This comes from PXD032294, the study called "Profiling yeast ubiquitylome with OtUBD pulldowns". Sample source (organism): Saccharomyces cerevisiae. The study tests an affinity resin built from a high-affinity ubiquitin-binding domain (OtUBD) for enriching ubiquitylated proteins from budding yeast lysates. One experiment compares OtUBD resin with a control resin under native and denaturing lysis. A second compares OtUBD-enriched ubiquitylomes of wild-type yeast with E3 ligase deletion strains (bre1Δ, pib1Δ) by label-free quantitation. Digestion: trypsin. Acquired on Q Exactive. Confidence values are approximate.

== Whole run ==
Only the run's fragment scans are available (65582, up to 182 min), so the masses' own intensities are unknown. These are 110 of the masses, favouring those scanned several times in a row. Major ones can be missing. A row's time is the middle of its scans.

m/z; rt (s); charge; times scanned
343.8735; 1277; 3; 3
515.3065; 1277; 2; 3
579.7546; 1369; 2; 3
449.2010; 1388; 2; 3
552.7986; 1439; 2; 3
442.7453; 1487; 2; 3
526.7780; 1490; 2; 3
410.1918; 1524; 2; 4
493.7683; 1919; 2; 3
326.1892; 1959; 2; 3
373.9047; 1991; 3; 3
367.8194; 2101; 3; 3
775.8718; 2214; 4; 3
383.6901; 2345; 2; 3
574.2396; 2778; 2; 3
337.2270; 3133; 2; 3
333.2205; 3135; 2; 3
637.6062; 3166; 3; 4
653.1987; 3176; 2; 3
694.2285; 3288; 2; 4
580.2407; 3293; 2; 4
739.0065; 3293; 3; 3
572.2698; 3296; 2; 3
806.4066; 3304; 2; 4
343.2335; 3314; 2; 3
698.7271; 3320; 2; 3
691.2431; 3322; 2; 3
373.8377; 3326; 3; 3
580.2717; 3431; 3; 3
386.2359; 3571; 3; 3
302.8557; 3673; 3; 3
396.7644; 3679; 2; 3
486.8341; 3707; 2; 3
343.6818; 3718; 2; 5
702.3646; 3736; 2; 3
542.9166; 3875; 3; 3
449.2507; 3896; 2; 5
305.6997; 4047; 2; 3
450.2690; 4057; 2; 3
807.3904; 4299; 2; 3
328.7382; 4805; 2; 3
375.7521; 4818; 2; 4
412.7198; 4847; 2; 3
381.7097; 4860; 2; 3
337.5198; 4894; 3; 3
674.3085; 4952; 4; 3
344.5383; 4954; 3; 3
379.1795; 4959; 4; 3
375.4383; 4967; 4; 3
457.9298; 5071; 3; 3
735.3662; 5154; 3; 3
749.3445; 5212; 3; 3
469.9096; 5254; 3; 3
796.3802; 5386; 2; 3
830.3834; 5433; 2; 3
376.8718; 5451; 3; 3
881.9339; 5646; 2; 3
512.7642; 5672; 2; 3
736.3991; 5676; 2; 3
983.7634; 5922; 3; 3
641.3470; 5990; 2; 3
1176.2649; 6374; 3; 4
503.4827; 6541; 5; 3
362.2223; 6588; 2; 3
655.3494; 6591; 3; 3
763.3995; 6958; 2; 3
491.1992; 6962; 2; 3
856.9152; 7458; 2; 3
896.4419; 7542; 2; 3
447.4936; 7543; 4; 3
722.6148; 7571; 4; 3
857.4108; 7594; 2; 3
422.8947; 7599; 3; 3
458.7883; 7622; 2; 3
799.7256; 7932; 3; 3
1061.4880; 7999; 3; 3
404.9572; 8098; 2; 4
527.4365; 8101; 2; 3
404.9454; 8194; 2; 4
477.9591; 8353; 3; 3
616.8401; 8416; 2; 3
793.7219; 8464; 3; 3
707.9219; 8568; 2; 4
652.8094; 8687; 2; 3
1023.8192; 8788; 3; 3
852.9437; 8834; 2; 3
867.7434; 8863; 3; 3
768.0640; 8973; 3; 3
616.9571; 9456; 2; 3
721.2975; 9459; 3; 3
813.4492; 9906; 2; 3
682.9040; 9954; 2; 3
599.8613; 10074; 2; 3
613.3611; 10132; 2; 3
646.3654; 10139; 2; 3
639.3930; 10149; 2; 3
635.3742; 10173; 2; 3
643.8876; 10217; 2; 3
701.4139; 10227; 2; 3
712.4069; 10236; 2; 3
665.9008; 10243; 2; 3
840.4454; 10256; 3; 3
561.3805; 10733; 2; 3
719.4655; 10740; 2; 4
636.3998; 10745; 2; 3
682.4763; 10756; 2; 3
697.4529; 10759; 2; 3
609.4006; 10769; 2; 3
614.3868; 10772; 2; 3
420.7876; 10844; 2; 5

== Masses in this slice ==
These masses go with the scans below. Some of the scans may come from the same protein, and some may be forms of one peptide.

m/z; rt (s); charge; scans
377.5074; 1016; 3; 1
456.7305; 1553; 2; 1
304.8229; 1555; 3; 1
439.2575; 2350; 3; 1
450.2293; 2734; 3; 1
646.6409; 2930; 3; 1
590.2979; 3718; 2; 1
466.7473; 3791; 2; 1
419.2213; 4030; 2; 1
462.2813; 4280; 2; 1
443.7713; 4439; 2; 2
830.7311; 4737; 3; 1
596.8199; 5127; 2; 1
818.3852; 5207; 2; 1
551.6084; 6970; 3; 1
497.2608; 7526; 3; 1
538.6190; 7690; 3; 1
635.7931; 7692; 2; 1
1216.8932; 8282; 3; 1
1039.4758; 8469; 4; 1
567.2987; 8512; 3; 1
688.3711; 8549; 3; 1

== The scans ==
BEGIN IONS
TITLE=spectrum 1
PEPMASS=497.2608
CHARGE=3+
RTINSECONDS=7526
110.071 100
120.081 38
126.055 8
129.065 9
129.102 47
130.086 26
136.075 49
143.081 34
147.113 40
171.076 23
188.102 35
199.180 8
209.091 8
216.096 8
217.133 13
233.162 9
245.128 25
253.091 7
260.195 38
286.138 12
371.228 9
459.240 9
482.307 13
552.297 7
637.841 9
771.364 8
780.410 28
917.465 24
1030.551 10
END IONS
Ion assignments: 110.071 -> imm. H; 136.075 -> imm. Y; 129.102 -> y1-H2O; 147.113 -> y1; 120.081 -> imm. F; 260.195 -> y2; 188.102 -> a2; 780.410 -> y6; 130.086 -> y1-NH3; 245.128 -> internal PF; 917.465 -> y7; 217.133 -> internal PF-CO; 1030.551 -> y8; 637.841 -> y10^2+; 371.228 -> y3-H2O; 459.240 -> y7^2+; 216.096 -> b2; 552.297 -> y4; 253.091 -> internal HD
Ranking: {"NTPFLHDLYELK": "99%"}
From: Ectonucleotide pyrophosphatase/phosphodiesterase 1 (NPP1, P25353)

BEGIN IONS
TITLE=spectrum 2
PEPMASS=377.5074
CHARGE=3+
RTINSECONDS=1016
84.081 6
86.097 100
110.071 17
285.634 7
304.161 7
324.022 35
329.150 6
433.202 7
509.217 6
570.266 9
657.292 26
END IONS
Ion assignments: 86.097 -> imm. L/I; 657.292 -> y5; 110.071 -> imm. H; 570.266 -> y4; 304.161 -> y2; 285.634 -> y4^2+; 433.202 -> y3; 329.150 -> y5^2+; 509.217 -> y9^2+
Ranking: {"IDGSTSHEER": "99%"}
From: ISWI chromatin-remodeling complex ATPase ISW2 (ISW2, Q08773)

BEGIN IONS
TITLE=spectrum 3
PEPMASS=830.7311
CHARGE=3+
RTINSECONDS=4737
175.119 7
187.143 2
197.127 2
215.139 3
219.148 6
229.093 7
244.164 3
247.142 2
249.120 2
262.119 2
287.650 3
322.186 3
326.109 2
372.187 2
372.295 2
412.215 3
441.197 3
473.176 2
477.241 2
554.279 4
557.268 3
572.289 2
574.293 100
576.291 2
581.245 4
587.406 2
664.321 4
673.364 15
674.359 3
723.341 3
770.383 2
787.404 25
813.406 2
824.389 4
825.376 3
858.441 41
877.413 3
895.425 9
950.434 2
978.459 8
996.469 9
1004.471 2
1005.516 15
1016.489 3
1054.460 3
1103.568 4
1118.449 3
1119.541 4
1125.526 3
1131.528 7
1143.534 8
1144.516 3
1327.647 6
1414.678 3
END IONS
Ion assignments: 574.293 -> y5; 858.441 -> y8; 787.404 -> y7; 673.364 -> y6; 1005.516 -> y9; 895.425 -> b9; 996.469 -> b10; 978.459 -> b10-H2O; 1143.534 -> b11; 229.093 -> internal NN; 175.119 -> y1; 824.389 -> b8; 557.268 -> y5-NH3; 877.413 -> b9-H2O; 723.341 -> b7; 1125.526 -> b11-H2O; 244.164 -> a3; 287.650 -> y5^2+; 215.139 -> b2; 950.434 -> b18-NH3^2+; 770.383 -> y7-NH3; 576.291 -> b6-H2O; 477.241 -> y4; 262.119 -> internal FN; 187.143 -> a2; 197.127 -> b2-H2O
Ranking: {"ITGAHNETATFNNNFANVPSSQR": "99%"}
From: DER1-like family member protein 1 (DFM1, Q12743)

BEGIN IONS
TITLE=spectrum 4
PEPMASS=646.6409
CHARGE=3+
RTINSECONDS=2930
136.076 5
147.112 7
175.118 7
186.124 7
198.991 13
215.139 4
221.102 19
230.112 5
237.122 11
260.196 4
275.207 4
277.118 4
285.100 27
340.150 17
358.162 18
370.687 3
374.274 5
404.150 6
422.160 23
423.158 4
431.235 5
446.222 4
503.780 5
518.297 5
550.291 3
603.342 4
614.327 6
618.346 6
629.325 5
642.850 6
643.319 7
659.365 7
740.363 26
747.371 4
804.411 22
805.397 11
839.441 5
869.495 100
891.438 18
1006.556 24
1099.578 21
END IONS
Ion assignments: 804.411 -> y7; 891.438 -> y8; 147.112 -> y1; 618.346 -> y5; 374.274 -> y3; 518.297 -> b4; 747.371 -> b6; 275.207 -> y2; 446.222 -> y8^2+
Ranking: {"KFEIDNGNESGEEDVKK": "99%"}
From: tRNA (uracil-O(2)-)-methyltransferase (TRM44, Q02648)
Likely also present: M(ox)HHPLHSLFR/2 at m/z 645.83, with 175.118 -> y1; 285.100 -> b2; 422.160 -> b3; 659.365 -> y5; 869.495 -> y7; 1006.556 -> y8

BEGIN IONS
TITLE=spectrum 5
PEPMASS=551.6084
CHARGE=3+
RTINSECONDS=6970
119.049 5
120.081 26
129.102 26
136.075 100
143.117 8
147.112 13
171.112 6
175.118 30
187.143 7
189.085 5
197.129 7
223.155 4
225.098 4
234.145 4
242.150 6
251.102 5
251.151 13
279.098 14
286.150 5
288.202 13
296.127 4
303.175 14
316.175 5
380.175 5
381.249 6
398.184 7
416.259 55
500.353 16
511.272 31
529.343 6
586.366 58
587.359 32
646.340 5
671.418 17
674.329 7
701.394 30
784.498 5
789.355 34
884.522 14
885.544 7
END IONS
Ion assignments: 136.075 -> imm. Y; 586.366 -> y5; 416.259 -> y3; 789.355 -> b6; 511.272 -> b4; 701.394 -> y6; 175.118 -> y1; 303.175 -> y2; 279.098 -> internal YD; 251.151 -> b2; 143.117 -> internal GI-CO; 674.329 -> b5; 398.184 -> b3; 171.112 -> internal GI; 242.150 -> internal LQ; 529.343 -> y4; 251.102 -> internal YD-CO; 646.340 -> a5; 286.150 -> y2-NH3; 380.175 -> b3-H2O; 223.155 -> a2
Ranking: {"HLM(ox)LYDYDGILQR": "99%"}
From: Dehydrodolichyl diphosphate synthase complex subunit NUS1 (NUS1, Q12063)

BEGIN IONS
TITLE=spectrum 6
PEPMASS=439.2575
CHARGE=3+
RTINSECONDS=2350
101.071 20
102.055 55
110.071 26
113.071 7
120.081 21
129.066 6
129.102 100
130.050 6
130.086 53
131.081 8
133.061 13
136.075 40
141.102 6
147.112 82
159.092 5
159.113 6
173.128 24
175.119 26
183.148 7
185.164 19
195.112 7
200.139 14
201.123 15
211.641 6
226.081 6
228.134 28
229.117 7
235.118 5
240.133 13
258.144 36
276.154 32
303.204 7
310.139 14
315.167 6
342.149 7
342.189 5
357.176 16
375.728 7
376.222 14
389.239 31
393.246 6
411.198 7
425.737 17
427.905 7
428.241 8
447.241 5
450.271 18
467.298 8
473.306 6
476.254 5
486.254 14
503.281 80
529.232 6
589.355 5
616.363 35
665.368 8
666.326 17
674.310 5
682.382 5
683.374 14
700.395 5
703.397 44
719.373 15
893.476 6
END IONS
Ion assignments: 129.102 -> b2^2+; 147.112 -> y1; 503.281 -> y4; 102.055 -> imm. E; 130.086 -> y1-NH3; 703.397 -> y6; 258.144 -> y2-H2O; 616.363 -> y5; 276.154 -> y2; 389.239 -> y3; 228.134 -> internal LN; 173.128 -> internal SL-CO; 101.071 -> imm. Q; 357.176 -> internal VEQ; 201.123 -> internal SL; 486.254 -> y4-NH3; 200.139 -> internal LN-CO; 683.374 -> b6-NH3; 467.298 -> b4-H2O; 229.117 -> internal VE; 315.167 -> internal SLN; 700.395 -> b6; 342.189 -> b6-NH3^2+; 682.382 -> b6-H2O
Ranking: {"KKVEQSLNLEK": "99%"}
From: Small glutamine-rich tetratricopeptide repeat-containing protein 2 (SGT2, Q12118)

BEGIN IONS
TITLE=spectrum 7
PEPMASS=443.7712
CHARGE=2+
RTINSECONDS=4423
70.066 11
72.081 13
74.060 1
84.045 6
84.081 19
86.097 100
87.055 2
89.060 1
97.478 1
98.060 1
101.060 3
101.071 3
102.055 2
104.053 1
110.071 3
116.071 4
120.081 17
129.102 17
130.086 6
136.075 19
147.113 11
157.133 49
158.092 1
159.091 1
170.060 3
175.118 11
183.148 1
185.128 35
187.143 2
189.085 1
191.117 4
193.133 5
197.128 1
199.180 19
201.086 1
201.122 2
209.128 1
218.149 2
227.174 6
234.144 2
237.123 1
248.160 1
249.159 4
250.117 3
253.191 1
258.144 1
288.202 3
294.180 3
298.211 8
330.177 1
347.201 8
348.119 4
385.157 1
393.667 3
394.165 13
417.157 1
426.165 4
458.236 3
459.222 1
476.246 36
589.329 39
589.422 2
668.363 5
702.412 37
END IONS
Ion assignments: 86.097 -> imm. L/I; 157.133 -> a2; 589.329 -> y5; 702.412 -> y6; 476.246 -> y4; 185.128 -> b2; 199.180 -> internal LL-CO; 175.118 -> y1; 347.201 -> y3; 298.211 -> b3; 227.174 -> internal LL; 84.045 -> imm. E-H2O; 458.236 -> y4-H2O; 102.055 -> imm. E; 459.222 -> y4-NH3; 158.092 -> y1-NH3; 74.060 -> imm. T; 330.177 -> y3-NH3
Ranking: {"ALLIETAR": "99%"}
From: Translocation protein SEC72 (SEC72, P39742)

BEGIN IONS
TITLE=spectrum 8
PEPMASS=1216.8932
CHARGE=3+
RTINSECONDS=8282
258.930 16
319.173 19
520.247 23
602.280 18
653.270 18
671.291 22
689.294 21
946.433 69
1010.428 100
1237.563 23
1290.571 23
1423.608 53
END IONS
Ion assignments: 1010.428 -> y10; 946.433 -> y10-CH4SO; 1423.608 -> y14; 1237.563 -> y12; 1290.571 -> b11; 520.247 -> y5; 671.291 -> b6-H2O; 689.294 -> b6; 319.173 -> y3; 602.280 -> internal PDFIE
Ranking: {"EDTTIEPDFIEPDAPLAASGGVADNIGGTM(ox)QNSGSR": "60%"}
From: Protein YIP4 (YIP4, P53093), if the peptide is right

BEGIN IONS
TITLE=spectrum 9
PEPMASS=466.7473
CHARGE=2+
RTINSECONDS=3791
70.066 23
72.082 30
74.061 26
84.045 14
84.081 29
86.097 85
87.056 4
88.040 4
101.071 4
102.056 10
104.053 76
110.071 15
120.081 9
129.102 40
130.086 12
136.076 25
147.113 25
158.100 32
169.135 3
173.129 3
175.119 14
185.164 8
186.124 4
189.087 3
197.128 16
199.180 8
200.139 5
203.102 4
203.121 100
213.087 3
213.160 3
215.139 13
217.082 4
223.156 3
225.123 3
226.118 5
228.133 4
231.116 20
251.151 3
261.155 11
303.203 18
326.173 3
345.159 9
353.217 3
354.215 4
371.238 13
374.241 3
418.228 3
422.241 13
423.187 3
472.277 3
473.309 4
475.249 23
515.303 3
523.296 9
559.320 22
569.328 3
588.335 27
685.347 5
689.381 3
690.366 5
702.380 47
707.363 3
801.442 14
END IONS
Ion assignments: 203.121 -> a2; 86.097 -> imm. L/I; 104.053 -> imm. M; 702.380 -> y7; 129.102 -> y1-H2O; 72.082 -> imm. V; 84.081 -> imm. K-NH3; 588.335 -> y6; 147.113 -> y1; 475.249 -> y5; 231.116 -> b2; 303.203 -> y3; 801.442 -> y8; 130.086 -> y1-NH3; 345.159 -> b3; 685.347 -> y7-NH3; 200.139 -> internal NL-CO; 88.040 -> imm. D; 87.056 -> imm. N; 228.133 -> internal NL; 418.228 -> y4
Ranking: {"MVNLGDGVK": "99%"}
From: Iron transport multicopper oxidase FET5 (FET5, P43561)

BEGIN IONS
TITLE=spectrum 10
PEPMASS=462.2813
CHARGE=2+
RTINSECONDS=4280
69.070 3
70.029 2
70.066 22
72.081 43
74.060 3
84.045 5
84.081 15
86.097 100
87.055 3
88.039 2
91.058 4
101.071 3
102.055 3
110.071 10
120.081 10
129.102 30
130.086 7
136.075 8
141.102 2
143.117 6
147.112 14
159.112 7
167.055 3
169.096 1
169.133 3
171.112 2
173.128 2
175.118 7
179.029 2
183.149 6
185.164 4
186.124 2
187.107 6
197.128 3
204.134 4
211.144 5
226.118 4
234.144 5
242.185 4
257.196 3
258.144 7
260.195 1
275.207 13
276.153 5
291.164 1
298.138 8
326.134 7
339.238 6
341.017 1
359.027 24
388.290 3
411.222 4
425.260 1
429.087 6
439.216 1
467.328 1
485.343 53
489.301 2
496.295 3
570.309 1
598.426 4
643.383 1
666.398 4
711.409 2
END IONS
Ion assignments: 86.097 -> imm. L/I; 485.343 -> y4; 72.081 -> imm. V; 129.102 -> y1-H2O; 70.066 -> imm. P; 84.081 -> imm. K-NH3; 147.112 -> y1; 275.207 -> y2; 298.138 -> a3; 130.086 -> y1-NH3; 326.134 -> b3; 339.238 -> internal PLK; 183.149 -> internal IP-CO; 211.144 -> internal IP; 84.045 -> a1; 411.222 -> a4; 598.426 -> y5; 242.185 -> internal LK; 388.290 -> y3; 257.196 -> y2-H2O; 101.071 -> imm. Q; 88.039 -> imm. D; 439.216 -> b4
Ranking: {"(pyro)-QDVIPLKK": "99%"}
From: Dehydrodolichyl diphosphate synthase complex subunit NUS1 (NUS1, Q12063)

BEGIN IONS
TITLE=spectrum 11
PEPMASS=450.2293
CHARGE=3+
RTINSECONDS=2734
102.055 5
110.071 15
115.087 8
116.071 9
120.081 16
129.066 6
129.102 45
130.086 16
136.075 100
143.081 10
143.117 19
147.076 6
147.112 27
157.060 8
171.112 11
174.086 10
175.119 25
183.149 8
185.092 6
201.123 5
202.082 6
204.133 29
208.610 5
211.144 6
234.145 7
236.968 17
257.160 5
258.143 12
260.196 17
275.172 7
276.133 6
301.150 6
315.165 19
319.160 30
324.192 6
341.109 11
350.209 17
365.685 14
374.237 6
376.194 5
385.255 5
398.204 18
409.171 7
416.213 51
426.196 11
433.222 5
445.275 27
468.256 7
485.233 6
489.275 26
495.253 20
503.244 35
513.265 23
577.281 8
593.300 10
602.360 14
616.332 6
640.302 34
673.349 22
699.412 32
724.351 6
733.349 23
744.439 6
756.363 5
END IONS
Ion assignments: 136.075 -> imm. Y; 416.213 -> y4; 129.102 -> y1-H2O; 503.244 -> y5; 319.160 -> y3; 204.133 -> y2; 147.112 -> y1; 733.349 -> b7; 513.265 -> b5; 673.349 -> y7; 495.253 -> b5-H2O; 143.117 -> internal GI-CO; 315.165 -> b3; 398.204 -> y4-H2O; 130.086 -> y1-NH3; 258.143 -> internal GIS; 171.112 -> internal GI; 616.332 -> y6; 185.092 -> internal SP; 301.150 -> y3-H2O; 485.233 -> y5-H2O; 201.123 -> internal IS; 208.610 -> y4^2+
Ranking: {"KADPTYGISPN(deam)GK": "98%"}
From: DER1-like family member protein 1 (DFM1, Q12743)

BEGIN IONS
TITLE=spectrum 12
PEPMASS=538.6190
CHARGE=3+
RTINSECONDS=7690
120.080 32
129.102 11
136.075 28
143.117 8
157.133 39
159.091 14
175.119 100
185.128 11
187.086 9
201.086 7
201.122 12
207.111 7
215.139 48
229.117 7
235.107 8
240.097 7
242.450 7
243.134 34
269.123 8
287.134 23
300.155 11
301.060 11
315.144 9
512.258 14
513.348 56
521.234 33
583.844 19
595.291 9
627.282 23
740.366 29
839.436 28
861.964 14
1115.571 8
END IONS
Ion assignments: 175.119 -> y1; 157.133 -> a2; 740.366 -> y6; 839.436 -> y7; 136.075 -> imm. Y; 627.282 -> y5; 159.091 -> imm. W; 512.258 -> y4; 201.122 -> internal ID-CO; 185.128 -> b2; 315.144 -> internal WQ; 1115.571 -> y9; 201.086 -> internal EA; 229.117 -> internal ID
Ranking: {"LAWQYIVIDEAHR": "99%"}
From: ISWI chromatin-remodeling complex ATPase ISW2 (ISW2, Q08773)

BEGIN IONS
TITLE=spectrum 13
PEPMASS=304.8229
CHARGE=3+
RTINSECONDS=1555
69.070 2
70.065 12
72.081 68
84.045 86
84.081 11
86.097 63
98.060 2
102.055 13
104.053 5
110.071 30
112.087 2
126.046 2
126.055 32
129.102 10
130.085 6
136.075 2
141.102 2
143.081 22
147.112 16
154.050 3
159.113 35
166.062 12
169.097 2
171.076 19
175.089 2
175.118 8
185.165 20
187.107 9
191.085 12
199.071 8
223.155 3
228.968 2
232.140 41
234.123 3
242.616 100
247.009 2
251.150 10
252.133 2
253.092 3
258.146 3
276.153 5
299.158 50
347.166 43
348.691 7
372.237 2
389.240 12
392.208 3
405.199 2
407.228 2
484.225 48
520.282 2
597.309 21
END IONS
Ion assignments: 242.616 -> y4^2+; 84.045 -> imm. E-H2O; 72.081 -> imm. V; 86.097 -> imm. L/I; 299.158 -> y5^2+; 484.225 -> y4; 347.166 -> y3; 232.140 -> y2; 159.113 -> internal SV-CO; 110.071 -> imm. H; 597.309 -> y5; 102.055 -> a1; 251.150 -> internal IH; 187.107 -> internal SV; 199.071 -> b2-H2O; 175.118 -> y1; 348.691 -> y6^2+; 392.208 -> y7^2+; 253.092 -> internal HD; 223.155 -> internal IH-CO; 169.097 -> internal SV-H2O; 112.087 -> imm. R-NH3
Ranking: {"ESVIHDGR": "99%"}
From: Vacuolar transporter chaperone 3 complex subunit 3 (VTC3, Q02725)

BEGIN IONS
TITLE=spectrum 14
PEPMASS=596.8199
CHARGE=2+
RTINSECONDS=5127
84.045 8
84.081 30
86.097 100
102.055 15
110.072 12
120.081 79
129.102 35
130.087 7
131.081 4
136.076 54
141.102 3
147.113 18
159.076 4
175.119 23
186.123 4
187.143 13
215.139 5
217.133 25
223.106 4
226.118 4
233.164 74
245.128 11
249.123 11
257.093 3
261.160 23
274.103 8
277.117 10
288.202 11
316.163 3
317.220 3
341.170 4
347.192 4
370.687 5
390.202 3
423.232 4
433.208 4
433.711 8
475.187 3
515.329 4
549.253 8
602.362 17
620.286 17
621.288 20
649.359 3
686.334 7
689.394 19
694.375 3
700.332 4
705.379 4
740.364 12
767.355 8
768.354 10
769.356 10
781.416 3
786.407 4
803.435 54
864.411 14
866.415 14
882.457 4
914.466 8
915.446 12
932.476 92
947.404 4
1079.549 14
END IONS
Ion assignments: 86.097 -> imm. L/I; 932.476 -> y8; 120.081 -> imm. F; 233.164 -> a2; 803.435 -> y7; 175.119 -> y1; 261.160 -> b2; 689.394 -> y6; 602.362 -> y5; 102.055 -> imm. E; 1079.549 -> y9; 915.446 -> y8-NH3; 288.202 -> y2; 249.123 -> internal FE-CO; 277.117 -> internal FE; 914.466 -> y8-H2O; 84.045 -> imm. E-H2O; 515.329 -> y4; 786.407 -> y7-NH3; 390.202 -> b3
Ranking: {"LFENSSNIIR": "99%"}
From: mRNA-binding protein PUF2 (PUF2, Q12221)

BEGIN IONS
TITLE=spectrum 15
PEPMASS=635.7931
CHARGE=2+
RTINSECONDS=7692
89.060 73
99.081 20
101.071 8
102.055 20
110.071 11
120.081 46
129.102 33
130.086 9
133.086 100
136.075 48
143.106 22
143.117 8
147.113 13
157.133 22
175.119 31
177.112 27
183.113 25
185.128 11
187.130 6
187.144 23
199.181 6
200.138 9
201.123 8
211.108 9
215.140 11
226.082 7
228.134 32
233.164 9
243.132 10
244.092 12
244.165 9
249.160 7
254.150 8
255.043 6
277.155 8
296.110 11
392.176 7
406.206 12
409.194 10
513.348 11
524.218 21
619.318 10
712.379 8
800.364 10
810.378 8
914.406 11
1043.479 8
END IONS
Ion assignments: 136.075 -> imm. Y; 129.102 -> y1-H2O; 228.134 -> b2; 524.218 -> y4; 102.055 -> imm. E; 147.113 -> y1; 914.406 -> y7; 296.110 -> y2; 800.364 -> y6; 409.194 -> y3; 200.138 -> a2; 211.108 -> b2-NH3; 130.086 -> y1-NH3; 392.176 -> y6-NH3^2+
Ranking: {"LNENYLDIC(mmts)K": "99%"}
From: Iron transport multicopper oxidase FET5 (FET5, P43561)

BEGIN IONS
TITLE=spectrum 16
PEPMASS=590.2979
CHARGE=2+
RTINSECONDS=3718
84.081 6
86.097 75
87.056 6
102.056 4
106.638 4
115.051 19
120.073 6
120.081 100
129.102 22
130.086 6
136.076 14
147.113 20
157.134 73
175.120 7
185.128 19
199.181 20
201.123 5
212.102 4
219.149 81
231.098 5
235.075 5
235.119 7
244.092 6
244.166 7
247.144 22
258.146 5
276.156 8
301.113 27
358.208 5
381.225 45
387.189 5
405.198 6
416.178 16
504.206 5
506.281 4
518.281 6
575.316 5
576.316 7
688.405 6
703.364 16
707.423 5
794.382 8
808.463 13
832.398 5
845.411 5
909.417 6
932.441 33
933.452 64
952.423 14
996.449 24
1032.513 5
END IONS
Ion assignments: 120.081 -> imm. F; 219.149 -> a2; 86.097 -> imm. L/I; 157.134 -> internal AI-CO; 933.452 -> y8; 129.102 -> y1-H2O; 247.144 -> b2; 147.113 -> y1; 185.128 -> internal AI; 416.178 -> internal TENA; 703.364 -> y6; 276.156 -> y2; 84.081 -> imm. K-NH3; 244.092 -> internal EN; 405.198 -> y3; 87.056 -> imm. N; 130.086 -> y1-NH3; 518.281 -> y4; 832.398 -> y7; 231.098 -> internal TE; 258.146 -> y2-H2O; 201.123 -> internal VT; 387.189 -> y3-H2O; 1032.513 -> y9; 102.056 -> imm. E
Ranking: {"FVTENAIEEK": "99%"}
From: ISWI chromatin-remodeling complex ATPase ISW2 (ISW2, Q08773)

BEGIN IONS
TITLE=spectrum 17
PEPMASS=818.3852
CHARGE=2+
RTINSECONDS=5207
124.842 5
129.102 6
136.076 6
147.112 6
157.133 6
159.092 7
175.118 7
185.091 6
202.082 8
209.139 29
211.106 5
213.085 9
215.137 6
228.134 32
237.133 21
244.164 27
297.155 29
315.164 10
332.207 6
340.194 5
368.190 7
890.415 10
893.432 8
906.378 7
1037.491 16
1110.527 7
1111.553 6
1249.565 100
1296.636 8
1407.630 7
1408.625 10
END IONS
Ion assignments: 1249.565 -> y10; 228.134 -> b2; 297.155 -> b3-H2O; 1037.491 -> y8; 890.415 -> y7; 315.164 -> b3; 1408.625 -> y12 iso1; 213.085 -> internal PD; 202.082 -> internal NS; 1407.630 -> y12; 175.118 -> y1; 368.190 -> b4-H2O; 185.091 -> internal PD-CO; 211.106 -> b2-NH3
Ranking: {"INSAPDFTQEDELR as its M+1 isotope": "90%"}
From: ISWI chromatin-remodeling complex ATPase ISW2 (ISW2, Q08773)

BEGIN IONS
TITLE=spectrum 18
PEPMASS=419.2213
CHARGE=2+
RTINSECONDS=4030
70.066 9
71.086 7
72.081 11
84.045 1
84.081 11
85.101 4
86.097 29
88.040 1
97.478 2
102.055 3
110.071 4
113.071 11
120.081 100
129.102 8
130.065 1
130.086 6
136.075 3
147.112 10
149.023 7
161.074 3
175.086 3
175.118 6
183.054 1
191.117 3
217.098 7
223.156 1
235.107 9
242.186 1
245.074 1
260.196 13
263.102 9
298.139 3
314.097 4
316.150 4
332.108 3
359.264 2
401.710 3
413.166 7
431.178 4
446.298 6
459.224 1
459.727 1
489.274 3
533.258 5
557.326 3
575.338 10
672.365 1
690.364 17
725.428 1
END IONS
Ion assignments: 120.081 -> imm. F; 86.097 -> imm. L/I; 690.364 -> y6; 260.196 -> y2; 72.081 -> imm. V; 84.081 -> imm. K-NH3; 575.338 -> y5; 147.112 -> y1; 235.107 -> a2; 263.102 -> b2; 129.102 -> y1-H2O; 130.086 -> y1-NH3; 446.298 -> y4; 431.178 -> internal DESV; 316.150 -> internal ESV; 314.097 -> internal DES-H2O; 332.108 -> internal DES; 298.139 -> internal ESV-H2O; 557.326 -> y5-H2O; 102.055 -> imm. E; 359.264 -> y3; 84.045 -> imm. E-H2O; 242.186 -> y2-H2O; 245.074 -> internal DE; 88.040 -> imm. D
Ranking: {"FDESVLK": "99%"}
From: tRNA (uracil-O(2)-)-methyltransferase (TRM44, Q02648)

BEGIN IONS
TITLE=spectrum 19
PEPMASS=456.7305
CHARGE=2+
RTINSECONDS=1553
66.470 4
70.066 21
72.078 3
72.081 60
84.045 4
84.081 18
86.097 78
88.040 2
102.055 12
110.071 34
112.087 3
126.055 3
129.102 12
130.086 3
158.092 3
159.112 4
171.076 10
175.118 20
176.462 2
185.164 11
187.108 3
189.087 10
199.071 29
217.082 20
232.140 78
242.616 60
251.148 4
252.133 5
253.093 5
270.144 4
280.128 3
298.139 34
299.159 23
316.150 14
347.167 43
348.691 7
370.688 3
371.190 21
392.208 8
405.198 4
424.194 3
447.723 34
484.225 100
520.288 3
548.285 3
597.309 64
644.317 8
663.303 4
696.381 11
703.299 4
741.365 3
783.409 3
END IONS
Same neutral mass as scan 13, in a different charge state and at about the same time. Shared peaks include scan 13's y2, y3, y4, y4^2+, y5, y5^2+, y6^2+ and y7^2+.
Ion assignments: 484.225 -> y4; 86.097 -> imm. L/I; 232.140 -> y2; 597.309 -> y5; 72.081 -> imm. V; 242.616 -> y4^2+; 347.167 -> y3; 110.071 -> imm. H; 298.139 -> b3-H2O; 447.723 -> precursor-H2O^2+; 199.071 -> b2-H2O; 299.159 -> y5^2+; 175.118 -> y1; 217.082 -> b2; 316.150 -> b3; 102.055 -> a1; 696.381 -> y6; 189.087 -> a2; 392.208 -> y7^2+; 348.691 -> y6^2+; 253.093 -> internal HD; 159.112 -> internal SV-CO; 251.148 -> internal IH; 84.045 -> imm. E-H2O; 663.303 -> b6-H2O; 187.108 -> internal SV; 783.409 -> y7; 158.092 -> y1-NH3; 548.285 -> b5-H2O; 112.087 -> imm. R-NH3; 88.040 -> imm. D
Ranking: {"ESVIHDGR": "99%"}
From: Vacuolar transporter chaperone 3 complex subunit 3 (VTC3, Q02725)

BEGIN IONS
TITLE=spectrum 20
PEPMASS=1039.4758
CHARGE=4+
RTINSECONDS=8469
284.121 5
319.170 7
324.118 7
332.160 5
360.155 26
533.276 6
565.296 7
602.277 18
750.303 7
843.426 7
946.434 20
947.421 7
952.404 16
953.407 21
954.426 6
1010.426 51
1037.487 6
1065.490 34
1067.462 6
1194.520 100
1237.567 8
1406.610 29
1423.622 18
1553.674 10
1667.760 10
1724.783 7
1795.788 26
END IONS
Ion assignments: 1010.426 -> y10; 1065.490 -> y23-NH3^2+; 1406.610 -> y14-NH3; 360.155 -> internal PDF; 953.407 -> b8; 946.434 -> y10-CH4SO; 602.277 -> internal PDFIE; 1423.622 -> y14; 1667.760 -> b14; 1237.567 -> y12; 565.296 -> internal PDAPLA; 319.170 -> y3; 947.421 -> b16^2+
Ranking: {"(carb)-SYGREDTTIEPDFIEPDAPLAASGGVADNIGGTM(ox)QNSGSR": "25%"}
From: Protein YIP4 (YIP4, P53093), if the peptide is right

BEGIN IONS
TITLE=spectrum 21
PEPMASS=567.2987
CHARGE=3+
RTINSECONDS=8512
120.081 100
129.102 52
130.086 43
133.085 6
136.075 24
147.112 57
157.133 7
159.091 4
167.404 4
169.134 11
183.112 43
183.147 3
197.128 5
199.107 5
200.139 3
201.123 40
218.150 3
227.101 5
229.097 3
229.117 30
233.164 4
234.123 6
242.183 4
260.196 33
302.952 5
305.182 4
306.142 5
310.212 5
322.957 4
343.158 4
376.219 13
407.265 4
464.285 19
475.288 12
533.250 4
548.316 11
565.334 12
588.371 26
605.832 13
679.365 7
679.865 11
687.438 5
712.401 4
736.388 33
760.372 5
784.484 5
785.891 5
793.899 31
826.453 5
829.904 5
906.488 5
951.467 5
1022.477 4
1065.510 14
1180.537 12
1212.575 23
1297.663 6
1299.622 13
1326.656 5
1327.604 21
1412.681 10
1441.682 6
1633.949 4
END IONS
Ion assignments: 120.081 -> imm. F; 147.112 -> y1; 129.102 -> y1-H2O; 130.086 -> y1-NH3; 201.123 -> a2; 260.196 -> y2; 736.388 -> y12^2+; 793.899 -> y13^2+; 229.117 -> b2; 464.285 -> y4; 605.832 -> y10^2+; 565.334 -> y5; 679.865 -> y11^2+ iso1; 548.316 -> y9^2+; 679.365 -> y11^2+; 306.142 -> internal FTG; 712.401 -> y6; 343.158 -> b3; 407.265 -> y3
Ranking: {"LDNFDRLNFTGFIK": "99%"}
From: Vacuolar transporter chaperone 3 complex subunit 3 (VTC3, Q02725)

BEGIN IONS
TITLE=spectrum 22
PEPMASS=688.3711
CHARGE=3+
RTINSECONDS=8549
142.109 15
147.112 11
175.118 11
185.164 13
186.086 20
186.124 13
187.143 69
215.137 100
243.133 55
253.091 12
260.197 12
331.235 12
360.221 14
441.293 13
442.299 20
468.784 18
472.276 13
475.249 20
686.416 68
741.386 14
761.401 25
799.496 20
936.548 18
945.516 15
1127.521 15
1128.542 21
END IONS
Ion assignments: 215.137 -> a2; 686.416 -> y6; 243.133 -> b2; 186.086 -> internal NA; 799.496 -> y7; 936.548 -> y8; 468.784 -> y8^2+; 1127.521 -> b9; 260.197 -> y2; 331.235 -> y3; 253.091 -> internal DH; 147.112 -> y1
Ranking: {"LEYDHLELNHLLQNALK": "90%"}
From: mRNA-binding protein PUF2 (PUF2, Q12221)

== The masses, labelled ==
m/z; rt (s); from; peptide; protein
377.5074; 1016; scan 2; IDGSTSHEER; ISW2
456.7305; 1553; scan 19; ESVIHDGR; VTC3
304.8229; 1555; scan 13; ESVIHDGR; VTC3
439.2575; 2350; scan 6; KKVEQSLNLEK; SGT2
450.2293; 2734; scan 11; KADPTYGISPN(deam)GK; DFM1
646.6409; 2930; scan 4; KFEIDNGNESGEEDVKK; TRM44
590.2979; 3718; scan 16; FVTENAIEEK; ISW2
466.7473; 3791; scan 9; MVNLGDGVK; FET5
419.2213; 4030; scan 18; FDESVLK; TRM44
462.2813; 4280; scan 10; (pyro)-QDVIPLKK; NUS1
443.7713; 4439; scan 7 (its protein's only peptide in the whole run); ALLIETAR; SEC72 (rests on one peptide)
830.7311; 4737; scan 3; ITGAHNETATFNNNFANVPSSQR; DFM1
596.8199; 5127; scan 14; LFENSSNIIR; PUF2
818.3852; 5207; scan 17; INSAPDFTQEDELR as its M+1 isotope; ISW2
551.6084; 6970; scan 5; HLM(ox)LYDYDGILQR; NUS1
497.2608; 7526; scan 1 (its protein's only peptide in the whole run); NTPFLHDLYELK; NPP1 (rests on one peptide)
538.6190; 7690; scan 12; LAWQYIVIDEAHR; ISW2
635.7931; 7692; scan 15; LNENYLDIC(mmts)K; FET5
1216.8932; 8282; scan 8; EDTTIEPDFIEPDAPLAASGGVADNIGGTM(ox)QNSGSR (uncertain); YIP4, if the peptide is right
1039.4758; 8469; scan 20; (carb)-SYGREDTTIEPDFIEPDAPLAASGGVADNIGGTM(ox)QNSGSR (only a guess); YIP4, if the peptide is right
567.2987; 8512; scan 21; LDNFDRLNFTGFIK; VTC3
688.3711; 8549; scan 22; LEYDHLELNHLLQNALK; PUF2

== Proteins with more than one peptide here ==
- Scans 2, 12, 16 and 17: 4 peptides of ISWI chromatin-remodeling complex ATPase ISW2 (ISW2, Q08773). These scans cover residues 304-316, 536-545, 614-623 and 866-879 of its 1120 residues.
- Scans 3 and 11: 2 peptides of DER1-like family member protein 1 (DFM1, Q12743). These scans cover residues 231-243 and 257-279 of its 341 residues.
- Scans 4 and 18: 2 peptides of tRNA (uracil-O(2)-)-methyltransferase (TRM44, Q02648). These scans cover residues 91-114 of its 567 residues.
- Scans 5 and 10: 2 peptides of Dehydrodolichyl diphosphate synthase complex subunit NUS1 (NUS1, Q12063). These scans cover residues 144-151 and 193-205 of its 375 residues.
- Scans 9 and 15: 2 peptides of Iron transport multicopper oxidase FET5 (FET5, P43561). These scans cover residues 350-358 and 524-533 of its 622 residues.
- Scans 13, 19 and 21: 2 peptides of Vacuolar transporter chaperone 3 complex subunit 3 (VTC3, Q02725). These scans cover residues 31-38 and 113-126 of its 835 residues.
- Scans 14 and 22: 2 peptides of mRNA-binding protein PUF2 (PUF2, Q12221). These scans cover residues 505-521 and 597-606 of its 1075 residues.